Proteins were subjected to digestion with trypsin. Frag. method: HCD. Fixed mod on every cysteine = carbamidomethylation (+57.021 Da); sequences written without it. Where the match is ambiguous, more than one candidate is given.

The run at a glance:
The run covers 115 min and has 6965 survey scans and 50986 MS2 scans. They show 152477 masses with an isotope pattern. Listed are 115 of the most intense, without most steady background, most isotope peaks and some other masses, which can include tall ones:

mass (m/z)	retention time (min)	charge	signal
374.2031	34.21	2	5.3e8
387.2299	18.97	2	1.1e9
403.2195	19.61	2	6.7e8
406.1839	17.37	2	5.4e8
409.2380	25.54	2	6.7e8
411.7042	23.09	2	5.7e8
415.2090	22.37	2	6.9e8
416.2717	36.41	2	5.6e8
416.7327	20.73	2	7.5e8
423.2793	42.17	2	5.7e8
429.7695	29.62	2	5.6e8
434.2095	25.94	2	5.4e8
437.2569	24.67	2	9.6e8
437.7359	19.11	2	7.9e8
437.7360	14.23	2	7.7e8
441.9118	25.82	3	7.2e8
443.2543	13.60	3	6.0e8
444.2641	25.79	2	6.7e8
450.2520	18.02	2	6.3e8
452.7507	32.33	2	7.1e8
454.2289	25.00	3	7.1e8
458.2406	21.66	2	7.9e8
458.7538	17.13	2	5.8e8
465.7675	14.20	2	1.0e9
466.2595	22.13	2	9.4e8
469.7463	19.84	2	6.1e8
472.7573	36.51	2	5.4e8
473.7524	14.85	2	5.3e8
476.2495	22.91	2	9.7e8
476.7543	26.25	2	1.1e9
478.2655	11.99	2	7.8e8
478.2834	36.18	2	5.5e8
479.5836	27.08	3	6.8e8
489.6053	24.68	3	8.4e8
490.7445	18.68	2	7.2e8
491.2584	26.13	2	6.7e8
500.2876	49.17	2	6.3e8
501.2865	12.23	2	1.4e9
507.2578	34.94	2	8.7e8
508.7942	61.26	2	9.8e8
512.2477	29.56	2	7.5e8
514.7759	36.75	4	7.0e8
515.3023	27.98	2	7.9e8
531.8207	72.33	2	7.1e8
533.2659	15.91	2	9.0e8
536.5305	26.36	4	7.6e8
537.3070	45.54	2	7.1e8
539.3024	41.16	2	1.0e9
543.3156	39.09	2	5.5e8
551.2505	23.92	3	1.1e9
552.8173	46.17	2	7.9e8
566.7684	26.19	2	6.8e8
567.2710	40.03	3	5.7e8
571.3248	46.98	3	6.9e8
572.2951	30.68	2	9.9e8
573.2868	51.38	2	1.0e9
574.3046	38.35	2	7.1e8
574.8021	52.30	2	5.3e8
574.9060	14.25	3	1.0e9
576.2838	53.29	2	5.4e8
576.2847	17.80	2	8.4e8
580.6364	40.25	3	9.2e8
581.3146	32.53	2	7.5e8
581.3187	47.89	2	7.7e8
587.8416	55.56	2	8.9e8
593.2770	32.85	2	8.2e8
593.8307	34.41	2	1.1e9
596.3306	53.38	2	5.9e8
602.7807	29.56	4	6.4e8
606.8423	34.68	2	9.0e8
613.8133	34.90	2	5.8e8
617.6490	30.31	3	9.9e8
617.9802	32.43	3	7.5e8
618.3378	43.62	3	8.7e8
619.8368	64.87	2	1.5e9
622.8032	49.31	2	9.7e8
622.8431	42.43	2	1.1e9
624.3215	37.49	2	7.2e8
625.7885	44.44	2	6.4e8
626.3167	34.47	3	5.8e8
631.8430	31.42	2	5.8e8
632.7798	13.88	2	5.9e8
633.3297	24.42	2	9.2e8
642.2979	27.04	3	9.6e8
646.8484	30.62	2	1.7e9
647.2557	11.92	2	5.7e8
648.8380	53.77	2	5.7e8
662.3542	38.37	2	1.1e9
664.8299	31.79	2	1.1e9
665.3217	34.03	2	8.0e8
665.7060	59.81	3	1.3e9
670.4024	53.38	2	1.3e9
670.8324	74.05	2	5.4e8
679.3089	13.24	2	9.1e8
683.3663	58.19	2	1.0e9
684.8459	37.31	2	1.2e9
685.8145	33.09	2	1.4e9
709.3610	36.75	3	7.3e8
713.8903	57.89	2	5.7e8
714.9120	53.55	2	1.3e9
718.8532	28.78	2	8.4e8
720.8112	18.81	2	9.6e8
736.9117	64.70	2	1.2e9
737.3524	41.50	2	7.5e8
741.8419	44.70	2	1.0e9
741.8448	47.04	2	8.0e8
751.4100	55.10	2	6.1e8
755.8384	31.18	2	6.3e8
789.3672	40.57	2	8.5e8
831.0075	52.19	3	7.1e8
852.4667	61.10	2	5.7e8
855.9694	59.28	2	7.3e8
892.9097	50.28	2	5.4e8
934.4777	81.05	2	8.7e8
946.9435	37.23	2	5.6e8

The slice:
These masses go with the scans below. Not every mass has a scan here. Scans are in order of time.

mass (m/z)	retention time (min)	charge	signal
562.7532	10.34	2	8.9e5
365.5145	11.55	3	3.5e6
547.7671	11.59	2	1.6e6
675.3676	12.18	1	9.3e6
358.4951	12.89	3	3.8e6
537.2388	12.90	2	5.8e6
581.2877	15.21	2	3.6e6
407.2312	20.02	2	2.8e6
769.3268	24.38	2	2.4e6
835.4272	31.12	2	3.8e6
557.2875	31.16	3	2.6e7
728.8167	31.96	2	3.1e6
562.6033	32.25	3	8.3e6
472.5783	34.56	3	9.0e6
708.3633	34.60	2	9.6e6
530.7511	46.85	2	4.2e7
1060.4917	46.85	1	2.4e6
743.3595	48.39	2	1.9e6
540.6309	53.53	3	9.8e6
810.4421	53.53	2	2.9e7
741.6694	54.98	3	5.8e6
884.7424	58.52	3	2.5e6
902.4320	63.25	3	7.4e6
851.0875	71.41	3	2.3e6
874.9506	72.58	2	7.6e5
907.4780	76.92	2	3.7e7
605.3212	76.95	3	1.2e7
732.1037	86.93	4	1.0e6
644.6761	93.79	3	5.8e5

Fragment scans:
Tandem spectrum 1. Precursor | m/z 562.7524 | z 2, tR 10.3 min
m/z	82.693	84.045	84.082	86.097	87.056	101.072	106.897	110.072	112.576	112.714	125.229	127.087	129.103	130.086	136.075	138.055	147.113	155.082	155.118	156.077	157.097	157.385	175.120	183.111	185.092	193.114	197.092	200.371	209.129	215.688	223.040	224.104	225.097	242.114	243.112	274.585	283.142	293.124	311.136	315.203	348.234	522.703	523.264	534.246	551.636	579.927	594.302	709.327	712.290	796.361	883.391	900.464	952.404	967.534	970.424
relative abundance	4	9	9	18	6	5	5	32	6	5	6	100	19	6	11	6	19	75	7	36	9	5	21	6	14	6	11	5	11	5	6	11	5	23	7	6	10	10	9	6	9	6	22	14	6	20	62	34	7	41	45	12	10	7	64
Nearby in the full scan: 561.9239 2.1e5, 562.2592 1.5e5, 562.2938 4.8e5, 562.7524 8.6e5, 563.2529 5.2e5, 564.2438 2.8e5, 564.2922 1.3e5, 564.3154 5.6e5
Fragment assignments: 175.12: y_1+ | 523.26: y_4+ | 594.30: y_5+ | 709.33: y_6+ | 796.36: y_7+ | 883.39: y_8+ | 970.42: y_9+ | 534.25: y_10++ | 155.08: b_2+ | 242.11: b_3+ | 224.10: b_3-H2O+ | 311.14: b_4-H2O+ | 127.09: a_2+ | 157.10: PS-CO internal | 185.09: PS internal | 84.05: immonium Q-NH3 | 101.07: immonium Q | 136.08: immonium Y
Rank 1: GPSSSDAGQYR, probability 99%

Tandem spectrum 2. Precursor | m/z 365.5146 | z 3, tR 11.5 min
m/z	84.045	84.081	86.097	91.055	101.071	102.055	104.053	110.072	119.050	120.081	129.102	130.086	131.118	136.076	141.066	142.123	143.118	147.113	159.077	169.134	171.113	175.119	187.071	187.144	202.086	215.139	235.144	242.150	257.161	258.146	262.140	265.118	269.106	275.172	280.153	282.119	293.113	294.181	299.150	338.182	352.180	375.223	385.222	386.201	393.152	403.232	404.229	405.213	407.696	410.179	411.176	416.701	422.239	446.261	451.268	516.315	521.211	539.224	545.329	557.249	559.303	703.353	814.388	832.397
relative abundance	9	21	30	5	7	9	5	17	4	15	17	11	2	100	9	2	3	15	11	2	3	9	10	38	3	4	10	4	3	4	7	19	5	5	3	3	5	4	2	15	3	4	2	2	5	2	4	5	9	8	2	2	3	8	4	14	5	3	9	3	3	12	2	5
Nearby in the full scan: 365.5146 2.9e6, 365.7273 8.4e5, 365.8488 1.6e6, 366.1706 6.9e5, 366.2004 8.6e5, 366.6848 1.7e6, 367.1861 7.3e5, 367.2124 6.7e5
Fragment assignments: 147.11: y_1+ | 294.18: y_2+ | 422.24: y_3+ | 559.30: y_4+ | 280.15: y_4++ | 703.35: y_6+ | 352.18: y_6++ | 832.40: y_7+ | 416.70: y_7++ | 129.10: y_1-H2O+ | 130.09: y_1-NH3+ | 404.23: y_3-H2O+ | 405.21: y_3-NH3+ | 814.39: y_7-H2O+ | 407.70: y_7-H2O++ | 235.14: a_2+ | 282.12: GSH internal | 410.18: GSHQ internal | 84.05: immonium E-H2O | 84.08: immonium K-NH3 | 101.07: immonium Q | 102.06: immonium E | 110.07: immonium H | 120.08: immonium F | 136.08: immonium Y
Rank 1: VYEGSHQFK, probability 99%

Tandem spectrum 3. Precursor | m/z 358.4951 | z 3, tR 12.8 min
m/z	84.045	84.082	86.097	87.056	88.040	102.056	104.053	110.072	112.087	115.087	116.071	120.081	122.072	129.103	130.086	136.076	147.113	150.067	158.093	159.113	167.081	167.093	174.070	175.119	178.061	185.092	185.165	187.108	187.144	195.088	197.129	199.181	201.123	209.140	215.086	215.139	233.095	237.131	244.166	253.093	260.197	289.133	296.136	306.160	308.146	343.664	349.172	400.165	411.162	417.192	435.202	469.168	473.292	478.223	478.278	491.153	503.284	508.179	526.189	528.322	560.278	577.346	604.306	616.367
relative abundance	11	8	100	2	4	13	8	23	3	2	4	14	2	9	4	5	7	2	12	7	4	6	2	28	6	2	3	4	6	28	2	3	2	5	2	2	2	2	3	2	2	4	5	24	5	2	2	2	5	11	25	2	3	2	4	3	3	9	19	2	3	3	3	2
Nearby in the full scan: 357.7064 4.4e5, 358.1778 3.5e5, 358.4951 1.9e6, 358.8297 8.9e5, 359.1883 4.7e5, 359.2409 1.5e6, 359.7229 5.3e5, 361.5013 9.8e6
Fragment assignments: 175.12: y_1+ | 306.16: y_2+ | 435.20: y_3+ | 195.09: b_2+ | 296.14: b_3+ | 411.16: b_4+ | 526.19: b_5+ | 158.09: y_1-NH3+ | 289.13: y_2-NH3+ | 417.19: y_3-H2O+ | 508.18: b_5-H2O+ | 167.09: a_2+ | 469.17: HTDD internal | 84.05: immonium E-H2O | 86.10: immonium L/I | 88.04: immonium D | 102.06: immonium E | 104.05: immonium M | 110.07: immonium H | 112.09: immonium R-NH3
Rank 1: GHTDDIEMR, probability 99%

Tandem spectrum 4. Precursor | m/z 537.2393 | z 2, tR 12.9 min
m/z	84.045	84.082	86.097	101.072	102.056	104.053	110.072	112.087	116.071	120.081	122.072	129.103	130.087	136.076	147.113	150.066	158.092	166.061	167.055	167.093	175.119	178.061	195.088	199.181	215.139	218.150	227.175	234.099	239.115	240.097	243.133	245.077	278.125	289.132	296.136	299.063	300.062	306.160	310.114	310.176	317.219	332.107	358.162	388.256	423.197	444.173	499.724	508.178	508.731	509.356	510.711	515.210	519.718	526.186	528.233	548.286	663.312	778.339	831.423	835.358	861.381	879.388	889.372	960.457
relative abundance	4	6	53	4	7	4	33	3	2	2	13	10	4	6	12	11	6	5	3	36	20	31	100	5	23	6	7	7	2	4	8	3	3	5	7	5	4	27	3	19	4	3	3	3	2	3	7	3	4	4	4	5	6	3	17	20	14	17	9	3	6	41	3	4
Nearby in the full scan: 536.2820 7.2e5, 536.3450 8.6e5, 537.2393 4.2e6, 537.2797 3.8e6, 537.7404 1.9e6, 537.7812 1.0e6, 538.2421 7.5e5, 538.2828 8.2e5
The same neutral mass as scan 3, at another charge and at about the same time. Shared peaks include scan 3's b_2+, b_3+, b_5+, y_1+ and y_2+.
Fragment assignments: 175.12: y_1+ | 306.16: y_2+ | 548.29: y_4+ | 663.31: y_5+ | 778.34: y_6+ | 879.39: y_7+ | 508.73: y_8++ | 195.09: b_2+ | 296.14: b_3+ | 526.19: b_5+ | 158.09: y_1-NH3+ | 289.13: y_2-NH3+ | 861.38: y_7-H2O+ | 499.72: y_8-H2O++ | 278.13: b_3-H2O+ | 508.18: b_5-H2O+ | 167.09: a_2+ | 528.23: p-H2O++ | 215.14: IE-CO internal | 239.12: HT internal | 243.13: IE internal | 332.11: TDD internal | 358.16: DIE internal | 84.05: immonium E-H2O | 86.10: immonium L/I | 102.06: immonium E | 104.05: immonium M | 110.07: immonium H | 112.09: immonium R-NH3
Rank 1: GHTDDIEMR, probability 99%

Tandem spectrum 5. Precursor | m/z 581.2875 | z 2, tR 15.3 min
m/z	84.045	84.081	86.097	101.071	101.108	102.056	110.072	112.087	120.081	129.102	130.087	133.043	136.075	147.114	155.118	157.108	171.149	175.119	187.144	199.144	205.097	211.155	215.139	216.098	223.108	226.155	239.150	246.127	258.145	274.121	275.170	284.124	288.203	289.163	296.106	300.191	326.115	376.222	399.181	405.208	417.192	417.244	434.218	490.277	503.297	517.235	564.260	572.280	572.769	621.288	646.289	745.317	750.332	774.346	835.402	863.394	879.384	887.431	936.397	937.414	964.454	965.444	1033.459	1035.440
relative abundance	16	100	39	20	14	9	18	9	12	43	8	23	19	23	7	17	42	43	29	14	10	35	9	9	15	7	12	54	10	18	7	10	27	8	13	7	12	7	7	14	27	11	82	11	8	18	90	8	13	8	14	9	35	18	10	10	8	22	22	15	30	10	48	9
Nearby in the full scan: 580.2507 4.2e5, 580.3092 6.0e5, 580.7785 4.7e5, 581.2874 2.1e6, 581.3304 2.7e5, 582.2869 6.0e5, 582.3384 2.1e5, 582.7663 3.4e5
Fragment assignments: 175.12: y_1+ | 288.20: y_2+ | 417.24: y_3+ | 879.38: y_7+ | 936.40: y_8+ | 1033.46: y_9+ | 517.24: y_9++ | 226.16: b_2+ | 745.32: b_7+ | 157.11: y_1-H2O+ | 101.11: a_1+ | 572.28: p-H2O++ | 572.77: p-NH3++ | 284.12: PGE internal | 84.05: immonium E-H2O | 84.08: immonium K-NH3 | 86.10: immonium L/I | 102.06: immonium E | 112.09: immonium R-NH3
Rank 1: KPGEMSDELR, probability 90%

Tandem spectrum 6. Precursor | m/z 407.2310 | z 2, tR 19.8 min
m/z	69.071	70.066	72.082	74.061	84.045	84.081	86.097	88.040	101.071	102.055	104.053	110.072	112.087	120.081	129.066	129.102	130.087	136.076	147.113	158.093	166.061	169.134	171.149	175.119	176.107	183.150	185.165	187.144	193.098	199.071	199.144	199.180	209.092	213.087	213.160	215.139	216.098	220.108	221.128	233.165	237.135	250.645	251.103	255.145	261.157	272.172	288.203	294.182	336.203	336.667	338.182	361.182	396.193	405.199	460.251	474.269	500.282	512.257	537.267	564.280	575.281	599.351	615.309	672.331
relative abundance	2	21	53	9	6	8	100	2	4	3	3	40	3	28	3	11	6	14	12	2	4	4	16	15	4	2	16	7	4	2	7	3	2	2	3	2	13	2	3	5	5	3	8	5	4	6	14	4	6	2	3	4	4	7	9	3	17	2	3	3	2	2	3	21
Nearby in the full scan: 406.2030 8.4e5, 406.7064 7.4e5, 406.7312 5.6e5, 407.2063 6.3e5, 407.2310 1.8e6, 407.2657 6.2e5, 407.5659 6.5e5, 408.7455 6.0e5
Fragment assignments: 175.12: y_1+ | 500.28: y_4+ | 250.65: y_4++ | 615.31: y_5+ | 199.14: b_2+ | 158.09: y_1-NH3+ | 171.15: a_2+ | 213.09: DP internal | 70.07: immonium P | 72.08: immonium V | 86.10: immonium L/I | 88.04: immonium D | 112.09: immonium R-NH3
Rank 1: VVDPIDR, probability 45%; or DVVPDIR, probability 20%

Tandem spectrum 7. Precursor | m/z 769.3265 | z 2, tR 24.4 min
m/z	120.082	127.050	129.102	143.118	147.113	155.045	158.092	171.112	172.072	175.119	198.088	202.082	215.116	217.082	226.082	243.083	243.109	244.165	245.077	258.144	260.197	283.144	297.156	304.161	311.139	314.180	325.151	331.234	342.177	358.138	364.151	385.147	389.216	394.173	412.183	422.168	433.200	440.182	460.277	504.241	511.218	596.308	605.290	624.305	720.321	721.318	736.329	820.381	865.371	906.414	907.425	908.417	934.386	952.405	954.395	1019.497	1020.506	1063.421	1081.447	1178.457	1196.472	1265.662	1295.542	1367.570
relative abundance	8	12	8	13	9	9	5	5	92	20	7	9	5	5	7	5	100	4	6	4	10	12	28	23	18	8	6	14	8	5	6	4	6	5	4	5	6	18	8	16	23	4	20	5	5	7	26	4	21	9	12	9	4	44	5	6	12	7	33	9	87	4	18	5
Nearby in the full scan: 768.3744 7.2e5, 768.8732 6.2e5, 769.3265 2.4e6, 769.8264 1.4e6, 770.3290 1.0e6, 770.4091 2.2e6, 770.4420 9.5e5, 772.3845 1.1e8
Fragment assignments: 175.12: y_1+ | 304.16: y_2+ | 433.20: y_3+ | 504.24: y_4+ | 605.29: y_5+ | 736.33: y_6+ | 865.37: y_7+ | 952.41: y_8+ | 1081.45: y_9+ | 1196.47: y_10+ | 1295.54: y_11+ | 172.07: b_2+ | 243.11: b_3+ | 342.18: b_4+ | 158.09: y_1-NH3+ | 934.39: y_8-H2O+ | 1178.46: y_10-H2O+ | 155.05: b_2-NH3+ | 226.08: b_3-NH3+ | 325.15: b_4-NH3+ | 440.18: b_5-NH3+ | 215.12: a_3+ | 314.18: a_4+ | 143.12: AV-CO internal | 171.11: AV internal | 217.08: ES internal | 245.08: DE internal
Rank 1: GNAVDESEMTAEER, probability 99%
Likely interfering peptide: NSGSGIISVSEDNQK, 2+, precursor 767.87. Ions: 147.11: y_1+ | 202.08: b_2+ | 389.22: y_3+ | 720.32: y_6+ | 906.41: y_8+ | 1019.50: y_9+

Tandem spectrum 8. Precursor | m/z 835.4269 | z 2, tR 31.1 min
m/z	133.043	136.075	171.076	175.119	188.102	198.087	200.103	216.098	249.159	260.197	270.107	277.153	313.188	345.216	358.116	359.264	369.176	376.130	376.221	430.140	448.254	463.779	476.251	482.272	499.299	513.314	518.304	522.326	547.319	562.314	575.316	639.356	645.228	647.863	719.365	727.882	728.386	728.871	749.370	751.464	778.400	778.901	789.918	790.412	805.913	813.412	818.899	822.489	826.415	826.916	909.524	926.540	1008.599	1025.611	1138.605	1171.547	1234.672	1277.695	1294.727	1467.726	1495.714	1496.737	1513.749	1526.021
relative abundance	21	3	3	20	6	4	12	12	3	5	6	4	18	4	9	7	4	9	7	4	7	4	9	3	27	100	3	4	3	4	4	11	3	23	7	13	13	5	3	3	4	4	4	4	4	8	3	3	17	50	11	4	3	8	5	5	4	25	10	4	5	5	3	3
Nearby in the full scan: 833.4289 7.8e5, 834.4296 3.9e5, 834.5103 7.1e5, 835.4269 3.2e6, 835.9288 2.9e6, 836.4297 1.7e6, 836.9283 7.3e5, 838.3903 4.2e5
Fragment assignments: 175.12: y_1+ | 499.30: y_5+ | 926.54: y_9+ | 463.78: y_9++ | 1025.61: y_10+ | 513.31: y_10++ | 1294.73: y_13+ | 647.86: y_13++ | 727.88: y_14++ | 778.40: y_15++ | 216.10: b_2+ | 376.13: b_3+ | 645.23: b_6+ | 1171.55: b_11+ | 1495.71: b_15+ | 482.27: y_5-NH3+ | 751.46: y_7-NH3+ | 822.49: y_8-NH3+ | 909.52: y_9-NH3+ | 1008.60: y_10-NH3+ | 562.31: y_11-NH3++ | 1277.70: y_13-NH3+ | 639.36: y_13-NH3++ | 719.37: y_14-NH3++ | 198.09: b_2-H2O+ | 358.12: b_3-H2O+ | 188.10: a_2+ | 1467.73: a_15+ | 826.42: p-H2O++ | 826.92: p-NH3++ | 270.11: PGD internal | 369.18: PGDV internal | 430.14: CPGD internal | 133.04: immonium C(cam) | 728.39: y_14++ isotope | 778.90: y_15++ isotope
Rank 1: NTCPGDVSALRPGGIR, probability 90%

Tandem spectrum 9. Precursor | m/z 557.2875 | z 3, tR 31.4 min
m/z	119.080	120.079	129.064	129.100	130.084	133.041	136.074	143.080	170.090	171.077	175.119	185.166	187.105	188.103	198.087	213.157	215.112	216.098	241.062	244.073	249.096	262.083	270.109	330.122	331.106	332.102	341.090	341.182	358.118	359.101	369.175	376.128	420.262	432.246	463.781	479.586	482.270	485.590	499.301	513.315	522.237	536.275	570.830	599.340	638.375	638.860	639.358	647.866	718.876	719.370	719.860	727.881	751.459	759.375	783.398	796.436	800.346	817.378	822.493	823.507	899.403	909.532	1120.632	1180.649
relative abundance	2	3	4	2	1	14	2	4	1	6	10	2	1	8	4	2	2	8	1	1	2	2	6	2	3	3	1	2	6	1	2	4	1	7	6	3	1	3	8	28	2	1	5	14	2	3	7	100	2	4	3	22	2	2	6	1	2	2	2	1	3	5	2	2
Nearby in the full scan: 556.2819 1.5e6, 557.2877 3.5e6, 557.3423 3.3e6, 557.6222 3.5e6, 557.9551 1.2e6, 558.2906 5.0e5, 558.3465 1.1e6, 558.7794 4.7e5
The same neutral mass as scan 8, in a different charge state and at about the same time. Shared peaks include scan 8's b_2+, b_3+, y_1+, y_5+, y_9++, y_10++, y_13++ and y_14++.
Fragment assignments: 175.12: y_1+ | 499.30: y_5+ | 420.26: y_8++ | 463.78: y_9++ | 513.32: y_10++ | 570.83: y_11++ | 599.34: y_12++ | 647.87: y_13++ | 432.25: y_13+++ | 727.88: y_14++ | 485.59: y_14+++ | 216.10: b_2+ | 376.13: b_3+ | 482.27: y_5-NH3+ | 638.38: y_6-NH3+ | 751.46: y_7-NH3+ | 822.49: y_8-NH3+ | 909.53: y_9-NH3+ | 1180.65: y_12-NH3+ | 638.86: y_13-H2O++ | 639.36: y_13-NH3++ | 718.88: y_14-H2O++ | 719.37: y_14-NH3++ | 198.09: b_2-H2O+ | 358.12: b_3-H2O+ | 359.10: b_3-NH3+ | 188.10: a_2+ | 270.11: PGD internal | 369.18: PGDV internal
Rank 1: NTCPGDVSALRPGGIR, probability 99%

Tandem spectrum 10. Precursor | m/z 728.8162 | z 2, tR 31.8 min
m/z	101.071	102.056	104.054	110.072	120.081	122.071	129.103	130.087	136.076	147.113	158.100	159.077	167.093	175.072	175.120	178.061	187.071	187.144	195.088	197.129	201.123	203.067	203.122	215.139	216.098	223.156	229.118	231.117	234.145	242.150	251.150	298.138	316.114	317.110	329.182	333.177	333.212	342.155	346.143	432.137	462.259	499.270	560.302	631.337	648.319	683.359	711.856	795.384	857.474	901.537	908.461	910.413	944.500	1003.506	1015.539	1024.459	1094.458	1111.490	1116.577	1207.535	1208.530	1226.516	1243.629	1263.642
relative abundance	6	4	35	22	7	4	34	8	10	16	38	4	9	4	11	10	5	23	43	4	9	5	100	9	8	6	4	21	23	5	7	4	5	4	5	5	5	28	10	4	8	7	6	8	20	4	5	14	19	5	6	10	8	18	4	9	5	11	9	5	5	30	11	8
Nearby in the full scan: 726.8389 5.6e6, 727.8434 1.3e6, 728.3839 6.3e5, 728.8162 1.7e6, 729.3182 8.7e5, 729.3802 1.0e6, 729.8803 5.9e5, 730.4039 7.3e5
Fragment assignments: 147.11: y_1+ | 234.15: y_2+ | 333.21: y_3+ | 462.26: y_4+ | 648.32: y_6+ | 795.38: y_7+ | 910.41: y_8+ | 1024.46: y_9+ | 1111.49: y_10+ | 1226.52: y_11+ | 231.12: b_2+ | 346.14: b_3+ | 129.10: y_1-H2O+ | 130.09: y_1-NH3+ | 1094.46: y_10-NH3+ | 203.12: a_2+ | 159.08: GE-CO internal | 175.07: DS-CO internal | 187.07: GE internal | 201.12: EV-CO internal | 203.07: DS internal | 229.12: EV internal | 316.11: GEE internal | 317.11: DSN internal | 432.14: DSND internal | 102.06: immonium E | 104.05: immonium M | 120.08: immonium F
Rank 1: MVDSNDFGEEVSK, probability 99%
Likely interfering peptide: GHFIGTVDAGGIGEK, 2+, precursor 729.37. Ions: 195.09: b_2+ | 333.18: y_3+ | 342.16: b_3+ | 560.30: y_6+ | 631.34: y_7+ | 1003.51: y_11+

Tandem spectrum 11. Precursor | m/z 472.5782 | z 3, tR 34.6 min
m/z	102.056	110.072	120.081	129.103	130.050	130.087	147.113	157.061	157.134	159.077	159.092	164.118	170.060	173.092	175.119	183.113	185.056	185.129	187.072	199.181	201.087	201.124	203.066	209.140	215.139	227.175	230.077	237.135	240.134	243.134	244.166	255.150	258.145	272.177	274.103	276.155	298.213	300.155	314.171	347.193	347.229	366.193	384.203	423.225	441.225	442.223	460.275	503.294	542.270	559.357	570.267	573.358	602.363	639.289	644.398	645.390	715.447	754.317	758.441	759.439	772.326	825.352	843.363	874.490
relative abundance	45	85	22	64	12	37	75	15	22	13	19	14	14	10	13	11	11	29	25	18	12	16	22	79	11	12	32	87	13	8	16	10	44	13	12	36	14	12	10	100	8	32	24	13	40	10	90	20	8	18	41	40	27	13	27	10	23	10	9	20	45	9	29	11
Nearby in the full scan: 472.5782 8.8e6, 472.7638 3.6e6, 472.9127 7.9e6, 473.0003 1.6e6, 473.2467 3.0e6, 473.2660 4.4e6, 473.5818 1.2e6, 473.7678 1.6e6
Fragment assignments: 147.11: y_1+ | 276.16: y_2+ | 347.19: y_3+ | 460.28: y_4+ | 573.36: y_5+ | 644.40: y_6+ | 237.14: b_2+ | 384.20: b_3+ | 441.23: b_4+ | 570.27: b_5+ | 772.33: b_7+ | 843.36: b_8+ | 129.10: y_1-H2O+ | 130.09: y_1-NH3+ | 258.15: y_2-H2O+ | 366.19: b_3-H2O+ | 639.29: b_6-H2O+ | 754.32: b_7-H2O+ | 825.35: b_8-H2O+ | 209.14: a_2+ | 542.27: a_5+ | 157.13: AL-CO internal | 159.08: GE-CO internal | 173.09: AE-CO internal | 185.06: SD-H2O internal | 185.13: AL internal | 187.07: GE internal | 199.18: LI-CO internal | 201.09: AE internal | 203.07: SD internal | 227.18: LI internal | 274.10: GES internal | 298.21: ALI internal | 300.16: DAL internal | 314.17: IAE internal | 102.06: immonium E | 110.07: immonium H | 120.08: immonium F
Rank 1: HVFGESDALIAEK, probability 99%

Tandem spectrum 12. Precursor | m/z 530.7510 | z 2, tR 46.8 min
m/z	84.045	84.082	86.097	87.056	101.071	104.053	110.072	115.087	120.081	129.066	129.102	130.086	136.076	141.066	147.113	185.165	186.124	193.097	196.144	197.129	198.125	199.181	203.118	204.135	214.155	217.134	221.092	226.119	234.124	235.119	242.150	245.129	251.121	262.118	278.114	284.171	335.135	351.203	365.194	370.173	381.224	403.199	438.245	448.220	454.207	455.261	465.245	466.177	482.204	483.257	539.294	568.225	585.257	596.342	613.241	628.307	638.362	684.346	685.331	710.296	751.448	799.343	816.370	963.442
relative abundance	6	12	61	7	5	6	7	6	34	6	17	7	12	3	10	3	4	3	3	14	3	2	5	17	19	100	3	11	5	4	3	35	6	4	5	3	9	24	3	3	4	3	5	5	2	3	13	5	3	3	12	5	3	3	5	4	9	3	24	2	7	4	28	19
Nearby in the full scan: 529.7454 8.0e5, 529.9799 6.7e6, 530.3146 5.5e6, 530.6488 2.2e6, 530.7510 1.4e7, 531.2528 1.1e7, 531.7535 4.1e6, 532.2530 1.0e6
Fragment assignments: 147.11: y_1+ | 204.14: y_2+ | 351.20: y_3+ | 465.25: y_4+ | 628.31: y_5+ | 685.33: y_6+ | 816.37: y_7+ | 963.44: y_8+ | 245.13: b_2+ | 710.30: b_6+ | 129.10: y_1-H2O+ | 130.09: y_1-NH3+ | 186.12: y_2-H2O+ | 448.22: y_4-NH3+ | 799.34: y_7-NH3+ | 217.13: a_2+ | 193.10: GY-CO internal | 221.09: GY internal | 234.12: NF-CO internal | 262.12: NF internal | 278.11: YN internal | 335.14: GYN internal | 466.18: MGYN internal | 482.20: GYNF internal | 84.08: immonium K-NH3 | 87.06: immonium N | 104.05: immonium M | 120.08: immonium F | 136.08: immonium Y
Rank 1: PFMGYNFGK, probability 99%

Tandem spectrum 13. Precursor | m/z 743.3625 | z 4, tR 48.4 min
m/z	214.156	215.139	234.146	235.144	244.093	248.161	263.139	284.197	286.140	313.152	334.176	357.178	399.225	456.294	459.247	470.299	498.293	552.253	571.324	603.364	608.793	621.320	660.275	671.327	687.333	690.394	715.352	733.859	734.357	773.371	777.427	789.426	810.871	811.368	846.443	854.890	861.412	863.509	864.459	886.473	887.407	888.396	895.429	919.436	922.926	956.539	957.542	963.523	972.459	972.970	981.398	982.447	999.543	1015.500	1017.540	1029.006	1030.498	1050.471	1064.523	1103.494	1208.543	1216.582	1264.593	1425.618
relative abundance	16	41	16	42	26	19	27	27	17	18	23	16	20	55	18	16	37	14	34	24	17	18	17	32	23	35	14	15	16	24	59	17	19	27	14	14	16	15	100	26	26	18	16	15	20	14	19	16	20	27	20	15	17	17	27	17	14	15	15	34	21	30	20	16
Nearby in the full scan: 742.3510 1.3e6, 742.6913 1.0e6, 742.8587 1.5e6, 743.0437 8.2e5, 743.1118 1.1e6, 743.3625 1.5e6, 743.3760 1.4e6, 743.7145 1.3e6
Fragment assignments: 621.32: y_6+ | 1103.49: y_10+ | 552.25: y_10++ | 1216.58: y_11+ | 608.79: y_11++ | 715.35: y_13++ | 687.33: b_7+ | 313.15: b_4-H2O+
Rank 1: AASTINEFGPGTTYQNVISEEHATSSQK with an M+3 precursor, probability 55%

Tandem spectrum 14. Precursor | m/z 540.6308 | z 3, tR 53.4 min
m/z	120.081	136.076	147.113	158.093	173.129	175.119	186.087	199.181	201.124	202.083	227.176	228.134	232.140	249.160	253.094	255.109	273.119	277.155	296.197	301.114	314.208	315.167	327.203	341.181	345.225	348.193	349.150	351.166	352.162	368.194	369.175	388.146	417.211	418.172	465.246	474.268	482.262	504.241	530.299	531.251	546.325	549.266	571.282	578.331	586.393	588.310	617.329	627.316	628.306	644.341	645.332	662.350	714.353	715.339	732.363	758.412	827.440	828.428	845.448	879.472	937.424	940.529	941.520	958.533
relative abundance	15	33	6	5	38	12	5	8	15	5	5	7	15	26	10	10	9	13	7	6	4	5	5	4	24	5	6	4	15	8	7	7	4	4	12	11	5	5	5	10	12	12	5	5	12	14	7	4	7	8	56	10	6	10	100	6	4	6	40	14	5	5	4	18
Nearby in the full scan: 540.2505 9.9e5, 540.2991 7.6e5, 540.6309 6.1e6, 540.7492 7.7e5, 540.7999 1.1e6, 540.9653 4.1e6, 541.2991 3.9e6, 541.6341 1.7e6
Fragment assignments: 175.12: y_1+ | 232.14: y_2+ | 345.23: y_3+ | 474.27: y_4+ | 588.31: y_5+ | 645.33: y_6+ | 732.36: y_7+ | 845.45: y_8+ | 958.53: y_9+ | 277.16: b_2+ | 348.19: b_3+ | 549.27: b_5+ | 662.35: b_6+ | 158.09: y_1-NH3+ | 571.28: y_5-NH3+ | 627.32: y_6-H2O+ | 628.31: y_6-NH3+ | 714.35: y_7-H2O+ | 715.34: y_7-NH3+ | 827.44: y_8-H2O+ | 828.43: y_8-NH3+ | 940.53: y_9-H2O+ | 531.25: b_5-H2O+ | 644.34: b_6-H2O+ | 758.41: b_7-NH3+ | 249.16: a_2+ | 173.13: SI-CO internal | 186.09: AN internal | 199.18: IL-CO internal | 201.12: SI internal | 202.08: NS internal | 227.18: IL internal | 255.11: ANS-H2O internal | 273.12: ANS internal | 296.20: SIL-H2O internal | 301.11: GNE internal | 314.21: SIL internal | 315.17: NSI internal | 349.15: YAN internal | 388.15: SGNE internal | 136.08: immonium Y
Rank 1: LYANSILLSGNEIGR, probability 99%

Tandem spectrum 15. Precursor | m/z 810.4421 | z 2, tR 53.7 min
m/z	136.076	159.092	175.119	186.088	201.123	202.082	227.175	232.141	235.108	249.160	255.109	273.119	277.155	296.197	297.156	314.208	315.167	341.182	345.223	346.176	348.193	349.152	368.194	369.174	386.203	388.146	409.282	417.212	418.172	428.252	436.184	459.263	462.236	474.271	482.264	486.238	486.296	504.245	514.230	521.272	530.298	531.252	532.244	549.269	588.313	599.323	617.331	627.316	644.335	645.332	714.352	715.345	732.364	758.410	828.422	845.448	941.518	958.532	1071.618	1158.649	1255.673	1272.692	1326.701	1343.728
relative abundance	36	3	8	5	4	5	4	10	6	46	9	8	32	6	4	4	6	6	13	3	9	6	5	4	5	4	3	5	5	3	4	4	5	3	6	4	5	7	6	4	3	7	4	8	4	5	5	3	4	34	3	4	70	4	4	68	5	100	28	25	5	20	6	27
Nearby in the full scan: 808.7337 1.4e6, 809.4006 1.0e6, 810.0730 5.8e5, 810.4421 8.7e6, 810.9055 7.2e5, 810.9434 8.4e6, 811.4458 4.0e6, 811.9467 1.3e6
Same neutral mass as scan 14, at another charge and at about the same time. The peaks in common include that scan's y_2+, y_3+, y_4+, y_5+, y_6+, y_7+, y_8+ and y_9+.
Fragment assignments: 175.12: y_1+ | 232.14: y_2+ | 345.22: y_3+ | 474.27: y_4+ | 588.31: y_5+ | 645.33: y_6+ | 732.36: y_7+ | 845.45: y_8+ | 958.53: y_9+ | 1071.62: y_10+ | 1158.65: y_11+ | 1272.69: y_12+ | 1343.73: y_13+ | 277.16: b_2+ | 348.19: b_3+ | 462.24: b_4+ | 549.27: b_5+ | 627.32: y_6-H2O+ | 714.35: y_7-H2O+ | 715.35: y_7-NH3+ | 828.42: y_8-NH3+ | 1255.67: y_12-NH3+ | 1326.70: y_13-NH3+ | 531.25: b_5-H2O+ | 532.24: b_5-NH3+ | 644.34: b_6-H2O+ | 758.41: b_7-NH3+ | 249.16: a_2+ | 521.27: a_5+ | 186.09: AN internal | 201.12: SI internal | 202.08: NS internal | 227.18: IL internal | 235.11: YA internal | 255.11: ANS-H2O internal | 273.12: ANS internal | 296.20: SIL-H2O internal | 297.16: NSI-H2O internal | 314.21: SIL internal | 315.17: NSI internal | 349.15: YAN internal | 386.20: ANSI internal | 388.15: SGNE internal | 428.25: NSIL internal | 436.18: YANS internal | 136.08: immonium Y
Rank 1: LYANSILLSGNEIGR, probability 99%

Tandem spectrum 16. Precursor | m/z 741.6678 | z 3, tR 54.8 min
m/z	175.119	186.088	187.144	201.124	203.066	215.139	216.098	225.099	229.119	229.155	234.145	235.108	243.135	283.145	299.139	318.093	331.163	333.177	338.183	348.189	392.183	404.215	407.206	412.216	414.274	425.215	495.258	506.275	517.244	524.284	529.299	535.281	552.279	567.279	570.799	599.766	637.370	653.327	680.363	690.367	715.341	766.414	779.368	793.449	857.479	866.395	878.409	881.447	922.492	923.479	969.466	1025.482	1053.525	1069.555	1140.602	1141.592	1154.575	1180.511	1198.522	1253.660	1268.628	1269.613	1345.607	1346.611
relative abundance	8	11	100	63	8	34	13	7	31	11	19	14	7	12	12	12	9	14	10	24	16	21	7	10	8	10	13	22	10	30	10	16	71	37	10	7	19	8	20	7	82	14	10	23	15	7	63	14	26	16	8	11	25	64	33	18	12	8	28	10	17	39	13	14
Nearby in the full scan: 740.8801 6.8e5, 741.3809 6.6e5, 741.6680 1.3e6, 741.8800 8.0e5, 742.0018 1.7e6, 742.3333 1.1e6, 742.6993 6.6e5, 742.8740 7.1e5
Fragment assignments: 234.15: y_2+ | 348.19: y_3+ | 495.26: y_4+ | 552.28: y_5+ | 715.34: y_6+ | 878.41: y_7+ | 1025.48: y_8+ | 201.12: b_2+ | 338.18: b_3+ | 425.22: b_4+ | 524.28: b_5+ | 637.37: b_6+ | 766.41: b_7+ | 881.45: b_8+ | 1198.52: b_11+ | 599.77: b_11++ | 1345.61: b_12+ | 331.16: y_3-NH3+ | 407.21: b_4-H2O+ | 506.28: b_5-H2O+ | 1180.51: b_11-H2O+ | 318.09: DSD internal | 1346.61: b_12+ isotope
Rank 1: ISHSVLEDSDDFYYGFNSK, probability 99%

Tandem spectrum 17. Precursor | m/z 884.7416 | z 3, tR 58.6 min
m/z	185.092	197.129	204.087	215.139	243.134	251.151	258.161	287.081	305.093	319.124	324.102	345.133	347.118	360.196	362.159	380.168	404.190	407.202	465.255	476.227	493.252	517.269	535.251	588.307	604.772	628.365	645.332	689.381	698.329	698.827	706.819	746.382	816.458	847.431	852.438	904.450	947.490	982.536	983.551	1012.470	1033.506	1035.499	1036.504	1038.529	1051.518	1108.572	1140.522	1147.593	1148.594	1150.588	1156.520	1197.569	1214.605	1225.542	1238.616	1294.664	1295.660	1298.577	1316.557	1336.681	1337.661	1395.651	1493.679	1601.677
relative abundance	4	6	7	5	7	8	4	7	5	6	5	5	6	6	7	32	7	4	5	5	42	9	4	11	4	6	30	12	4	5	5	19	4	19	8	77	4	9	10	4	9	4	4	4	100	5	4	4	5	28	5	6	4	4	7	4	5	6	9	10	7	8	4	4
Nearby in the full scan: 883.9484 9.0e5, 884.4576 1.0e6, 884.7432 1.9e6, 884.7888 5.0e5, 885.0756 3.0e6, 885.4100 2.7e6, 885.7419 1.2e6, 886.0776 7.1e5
Fragment assignments: 404.19: y_3+ | 517.27: y_4+ | 588.31: y_5+ | 645.33: y_6+ | 746.38: y_7+ | 847.43: y_8+ | 904.45: y_9+ | 1051.52: y_10+ | 1150.59: y_11+ | 1336.68: y_12+ | 380.17: b_3+ | 493.25: b_4+ | 689.38: b_6+ | 852.44: b_7+ | 1012.47: b_8+ | 535.25: b_9++ | 1156.52: b_10+ | 1316.56: b_11+ | 1033.51: y_10-H2O+ | 362.16: b_3-H2O+ | 476.23: b_4-NH3+ | 465.26: a_4+ | 197.13: PV internal | 251.15: HI internal | 287.08: CGS-H2O internal | 305.09: CGS internal | 319.12: CW-CO internal | 324.10: YC internal | 347.12: CW internal
Rank 1: NQHIPVYCGSCWVFGTTGALNDR, probability 99%

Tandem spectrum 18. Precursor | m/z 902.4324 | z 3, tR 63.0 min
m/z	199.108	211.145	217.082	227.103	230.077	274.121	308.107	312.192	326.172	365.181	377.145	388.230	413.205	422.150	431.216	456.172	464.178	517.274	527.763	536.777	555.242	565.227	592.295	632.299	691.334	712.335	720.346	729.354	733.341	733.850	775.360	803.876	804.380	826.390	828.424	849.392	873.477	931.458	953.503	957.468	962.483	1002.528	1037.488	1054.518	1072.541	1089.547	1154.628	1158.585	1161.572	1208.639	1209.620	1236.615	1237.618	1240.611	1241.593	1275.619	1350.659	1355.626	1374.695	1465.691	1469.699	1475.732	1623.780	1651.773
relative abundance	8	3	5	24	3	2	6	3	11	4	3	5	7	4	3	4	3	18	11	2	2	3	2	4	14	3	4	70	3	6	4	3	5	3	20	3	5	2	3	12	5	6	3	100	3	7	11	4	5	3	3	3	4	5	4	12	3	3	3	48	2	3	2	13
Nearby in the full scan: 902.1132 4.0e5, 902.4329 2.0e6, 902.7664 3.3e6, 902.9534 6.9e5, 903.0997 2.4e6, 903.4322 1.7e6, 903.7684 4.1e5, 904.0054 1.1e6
Fragment assignments: 388.23: y_3+ | 517.27: y_4+ | 632.30: y_5+ | 729.35: y_6+ | 365.18: y_6++ | 828.42: y_7+ | 957.47: y_8+ | 1054.52: y_9+ | 527.76: y_9++ | 1355.63: y_11+ | 308.11: b_2+ | 422.15: b_3+ | 691.33: b_5+ | 1002.53: b_8+ | 1089.55: b_9+ | 1236.62: b_10+ | 1350.66: b_11+ | 1465.69: b_12+ | 1651.77: b_13+ | 826.39: b_13++ | 1037.49: b_17++ | 1623.78: a_13+ | 199.11: PE-CO internal | 211.15: PI internal | 227.10: PE internal | 230.08: ND internal | 312.19: PIT internal | 326.17: PEV internal | 377.15: FND internal | 456.17: PDEN internal | 464.18: SFND internal | 555.24: PDENV internal | 1237.62: b_10+ isotope
Rank 1: FCNLRPITSFNDWPEVPDENVR, probability 99%
Likely interfering peptide: SEITVNAQLEQSTEQK, 2+, precursor 902.95. Ions: 217.08: b_2+ | 431.22: b_4+ | 592.30: y_5+ | 849.39: y_7+ | 962.48: y_8+ | 1161.57: y_10+ | 1275.62: y_11+ | 1374.70: y_12+ | 1475.73: y_13+

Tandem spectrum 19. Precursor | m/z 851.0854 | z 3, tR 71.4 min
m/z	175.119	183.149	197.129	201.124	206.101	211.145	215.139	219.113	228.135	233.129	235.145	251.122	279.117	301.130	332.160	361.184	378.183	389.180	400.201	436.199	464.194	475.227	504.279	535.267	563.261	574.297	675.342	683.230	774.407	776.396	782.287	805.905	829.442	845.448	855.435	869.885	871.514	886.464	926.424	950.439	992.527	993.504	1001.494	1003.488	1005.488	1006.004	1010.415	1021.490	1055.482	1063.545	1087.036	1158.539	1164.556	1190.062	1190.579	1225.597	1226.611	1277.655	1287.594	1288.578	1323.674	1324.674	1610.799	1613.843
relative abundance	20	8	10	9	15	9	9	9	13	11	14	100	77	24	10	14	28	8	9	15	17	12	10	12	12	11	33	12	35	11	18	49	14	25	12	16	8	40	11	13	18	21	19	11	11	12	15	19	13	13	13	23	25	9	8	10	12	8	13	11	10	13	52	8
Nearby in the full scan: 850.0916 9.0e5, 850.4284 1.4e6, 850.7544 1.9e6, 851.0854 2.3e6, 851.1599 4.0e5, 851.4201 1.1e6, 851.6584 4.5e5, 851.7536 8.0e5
Fragment assignments: 950.44: y_8+ | 1021.49: y_9+ | 1158.54: y_10+ | 1287.59: y_11+ | 1610.80: y_14+ | 805.91: y_14++ | 855.44: y_15++ | 1005.49: y_18++ | 1087.04: y_19++ | 279.12: b_2+ | 378.18: b_3+ | 1003.49: y_9-H2O+ | 251.12: a_2+ | 301.13: GGW internal | 400.20: GGWV internal | 464.19: YGGW internal
Rank 1: MFVYGGWVPLLEHASTEQQTEK with an M+1 precursor, probability 90%

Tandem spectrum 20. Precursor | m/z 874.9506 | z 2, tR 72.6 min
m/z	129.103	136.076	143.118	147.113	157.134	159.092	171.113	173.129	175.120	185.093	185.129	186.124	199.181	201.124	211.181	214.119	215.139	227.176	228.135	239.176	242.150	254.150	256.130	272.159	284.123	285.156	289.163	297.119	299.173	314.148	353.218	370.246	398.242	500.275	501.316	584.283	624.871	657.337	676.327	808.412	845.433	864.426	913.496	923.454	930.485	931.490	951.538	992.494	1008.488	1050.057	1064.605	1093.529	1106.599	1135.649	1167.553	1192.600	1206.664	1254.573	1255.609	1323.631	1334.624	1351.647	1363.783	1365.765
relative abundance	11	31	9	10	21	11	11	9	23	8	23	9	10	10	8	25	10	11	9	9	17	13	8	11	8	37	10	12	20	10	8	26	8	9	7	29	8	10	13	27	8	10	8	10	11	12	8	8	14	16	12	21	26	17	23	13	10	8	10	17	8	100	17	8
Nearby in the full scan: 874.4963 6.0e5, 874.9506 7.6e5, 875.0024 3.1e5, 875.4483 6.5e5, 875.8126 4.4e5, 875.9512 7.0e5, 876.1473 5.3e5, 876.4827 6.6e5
Fragment assignments: 175.12: y_1+ | 289.16: y_2+ | 501.32: y_4+ | 808.41: y_6+ | 923.45: y_7+ | 1167.55: y_9+ | 584.28: y_9++ | 1254.57: y_10+ | 1351.65: y_11+ | 676.33: y_11++ | 185.13: b_2+ | 242.15: b_3+ | 299.17: b_4+ | 398.24: b_5+ | 1334.62: y_11-NH3+ | 157.13: a_2+ | 370.25: a_5+ | 214.12: GGV internal | 228.14: IGG internal | 254.15: GVP internal
Rank 1: AIGGVPSPFDCFLVNR, probability 90%

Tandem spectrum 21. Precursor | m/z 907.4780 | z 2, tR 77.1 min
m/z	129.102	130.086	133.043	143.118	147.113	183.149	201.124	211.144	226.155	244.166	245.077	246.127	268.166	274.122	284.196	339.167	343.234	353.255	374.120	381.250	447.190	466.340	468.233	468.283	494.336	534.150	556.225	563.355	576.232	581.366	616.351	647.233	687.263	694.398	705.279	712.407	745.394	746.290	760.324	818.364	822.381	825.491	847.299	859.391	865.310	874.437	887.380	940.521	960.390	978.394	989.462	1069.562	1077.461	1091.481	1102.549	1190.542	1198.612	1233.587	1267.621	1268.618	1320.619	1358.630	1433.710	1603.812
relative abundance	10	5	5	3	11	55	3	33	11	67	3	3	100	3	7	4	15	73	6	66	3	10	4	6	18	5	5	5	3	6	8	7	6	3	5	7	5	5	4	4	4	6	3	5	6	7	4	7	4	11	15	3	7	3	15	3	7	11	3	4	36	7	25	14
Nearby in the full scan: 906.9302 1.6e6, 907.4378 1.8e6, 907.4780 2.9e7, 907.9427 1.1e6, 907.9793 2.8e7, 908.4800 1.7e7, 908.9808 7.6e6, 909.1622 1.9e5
Fragment assignments: 147.11: y_1+ | 244.17: y_2+ | 343.23: y_3+ | 616.35: y_5+ | 745.39: y_6+ | 874.44: y_7+ | 989.46: y_8+ | 1102.55: y_9+ | 1233.59: y_10+ | 1320.62: y_11+ | 1433.71: y_12+ | 1603.81: y_14+ | 211.14: b_2+ | 268.17: b_3+ | 381.25: b_4+ | 494.34: b_5+ | 581.37: b_6+ | 712.41: b_7+ | 825.49: b_8+ | 940.52: b_9+ | 1069.56: b_10+ | 1198.61: b_11+ | 1358.63: b_12+ | 129.10: y_1-H2O+ | 130.09: y_1-NH3+ | 226.16: y_2-H2O+ | 563.36: b_6-H2O+ | 694.40: b_7-H2O+ | 183.15: a_2+ | 353.26: a_4+ | 466.34: a_5+ | 201.12: IS internal | 245.08: DE internal | 246.13: CI-CO internal | 274.12: CI internal | 284.20: LGI internal | 374.12: DEE internal | 447.19: SMLD internal | 534.15: DEEC internal | 133.04: immonium C(cam)
Rank 1: PLGIISMLDEECIVPK, probability 99%

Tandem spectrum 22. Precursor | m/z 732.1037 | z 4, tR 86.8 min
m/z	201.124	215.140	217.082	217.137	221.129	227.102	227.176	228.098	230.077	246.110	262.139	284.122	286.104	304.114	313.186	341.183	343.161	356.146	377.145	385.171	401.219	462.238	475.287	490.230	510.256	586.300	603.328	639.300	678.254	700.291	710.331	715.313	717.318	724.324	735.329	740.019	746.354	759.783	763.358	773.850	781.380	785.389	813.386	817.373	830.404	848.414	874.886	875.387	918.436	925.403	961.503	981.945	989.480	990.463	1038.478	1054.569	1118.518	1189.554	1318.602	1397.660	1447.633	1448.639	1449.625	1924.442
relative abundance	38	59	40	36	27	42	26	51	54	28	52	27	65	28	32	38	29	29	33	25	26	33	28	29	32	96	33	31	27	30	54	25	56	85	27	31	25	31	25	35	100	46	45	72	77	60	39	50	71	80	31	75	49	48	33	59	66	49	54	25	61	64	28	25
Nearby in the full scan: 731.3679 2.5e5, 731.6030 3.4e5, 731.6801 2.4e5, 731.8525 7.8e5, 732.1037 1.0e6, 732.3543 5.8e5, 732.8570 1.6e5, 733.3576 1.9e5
Fragment assignments: 262.14: y_2+ | 510.26: y_4+ | 639.30: y_5+ | 710.33: y_6+ | 781.38: y_7+ | 918.44: y_8+ | 989.48: y_9+ | 1118.52: y_10+ | 1189.55: y_11+ | 1318.60: y_12+ | 1447.63: y_13+ | 724.32: y_13++ | 773.85: y_14++ | 817.37: y_15++ | 874.89: y_16++ | 925.40: y_17++ | 981.95: y_18++ | 1038.48: y_19++ | 246.11: b_3+ | 735.33: b_7+ | 848.41: b_8+ | 961.50: b_9+ | 763.36: y_7-H2O+ | 715.31: y_13-H2O++ | 228.10: b_3-H2O+ | 341.18: b_4-H2O+ | 717.32: b_7-H2O+ | 830.40: b_8-H2O+ | 215.14: TI internal | 217.08: TD internal | 227.18: II internal | 230.08: DN internal | 286.10: TDS-H2O internal | 304.11: TDS internal | 343.16: DNI internal | 377.15: FDN internal | 490.23: IFDN internal | 875.39: y_16++ isotope | 1448.64: y_13+ isotope
Rank 1: SGTIFDNIIITDSVEEAEAHAAETFDK with an M+2 precursor, probability 99%

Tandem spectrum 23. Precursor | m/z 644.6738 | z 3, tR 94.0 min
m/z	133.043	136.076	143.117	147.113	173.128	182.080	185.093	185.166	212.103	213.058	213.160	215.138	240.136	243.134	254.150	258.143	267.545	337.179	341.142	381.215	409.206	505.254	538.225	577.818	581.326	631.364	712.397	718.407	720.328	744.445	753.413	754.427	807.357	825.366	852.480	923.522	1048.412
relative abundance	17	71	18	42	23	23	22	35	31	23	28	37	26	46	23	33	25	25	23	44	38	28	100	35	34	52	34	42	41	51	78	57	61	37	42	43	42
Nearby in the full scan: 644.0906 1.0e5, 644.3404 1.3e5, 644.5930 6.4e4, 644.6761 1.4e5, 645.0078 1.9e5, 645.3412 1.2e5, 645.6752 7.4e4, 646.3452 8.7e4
Fragment assignments: 147.11: y_1+ | 381.22: y_3+ | 581.33: y_5+ | 753.41: y_7+ | 852.48: y_8+ | 923.52: y_9+ | 754.43: y_15++ | 538.23: b_5+ | 825.37: b_8+ | 505.25: b_10++ | 720.33: b_7-H2O+ | 807.36: b_8-H2O+
Rank 1: HDDGLISSLAAVTASIFSK, probability 99%

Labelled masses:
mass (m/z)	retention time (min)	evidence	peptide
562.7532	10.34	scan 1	GPSSSDAGQYR
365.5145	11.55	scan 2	VYEGSHQFK
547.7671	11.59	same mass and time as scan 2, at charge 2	VYEGSHQFK
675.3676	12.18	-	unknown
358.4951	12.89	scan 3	GHTDDIEMR
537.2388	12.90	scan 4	GHTDDIEMR
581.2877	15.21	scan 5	KPGEMSDELR
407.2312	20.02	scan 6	VVDPIDR (only a guess)
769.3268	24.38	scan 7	GNAVDESEMTAEER
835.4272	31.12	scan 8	NTCPGDVSALRPGGIR
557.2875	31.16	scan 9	NTCPGDVSALRPGGIR
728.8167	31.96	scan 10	MVDSNDFGEEVSK
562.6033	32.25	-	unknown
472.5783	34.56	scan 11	HVFGESDALIAEK
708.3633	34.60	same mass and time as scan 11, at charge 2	HVFGESDALIAEK
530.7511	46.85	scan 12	PFMGYNFGK
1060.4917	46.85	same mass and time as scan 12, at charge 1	PFMGYNFGK
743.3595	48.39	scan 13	AASTINEFGPGTTYQNVISEEHATSSQK with an M+3 precursor (uncertain)
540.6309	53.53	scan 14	LYANSILLSGNEIGR
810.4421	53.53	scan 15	LYANSILLSGNEIGR
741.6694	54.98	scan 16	ISHSVLEDSDDFYYGFNSK
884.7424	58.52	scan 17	NQHIPVYCGSCWVFGTTGALNDR
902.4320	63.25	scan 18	FCNLRPITSFNDWPEVPDENVR
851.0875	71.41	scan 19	MFVYGGWVPLLEHASTEQQTEK with an M+1 precursor
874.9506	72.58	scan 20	AIGGVPSPFDCFLVNR
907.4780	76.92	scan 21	PLGIISMLDEECIVPK
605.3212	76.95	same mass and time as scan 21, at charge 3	PLGIISMLDEECIVPK
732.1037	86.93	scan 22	SGTIFDNIIITDSVEEAEAHAAETFDK with an M+2 precursor
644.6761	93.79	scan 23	HDDGLISSLAAVTASIFSK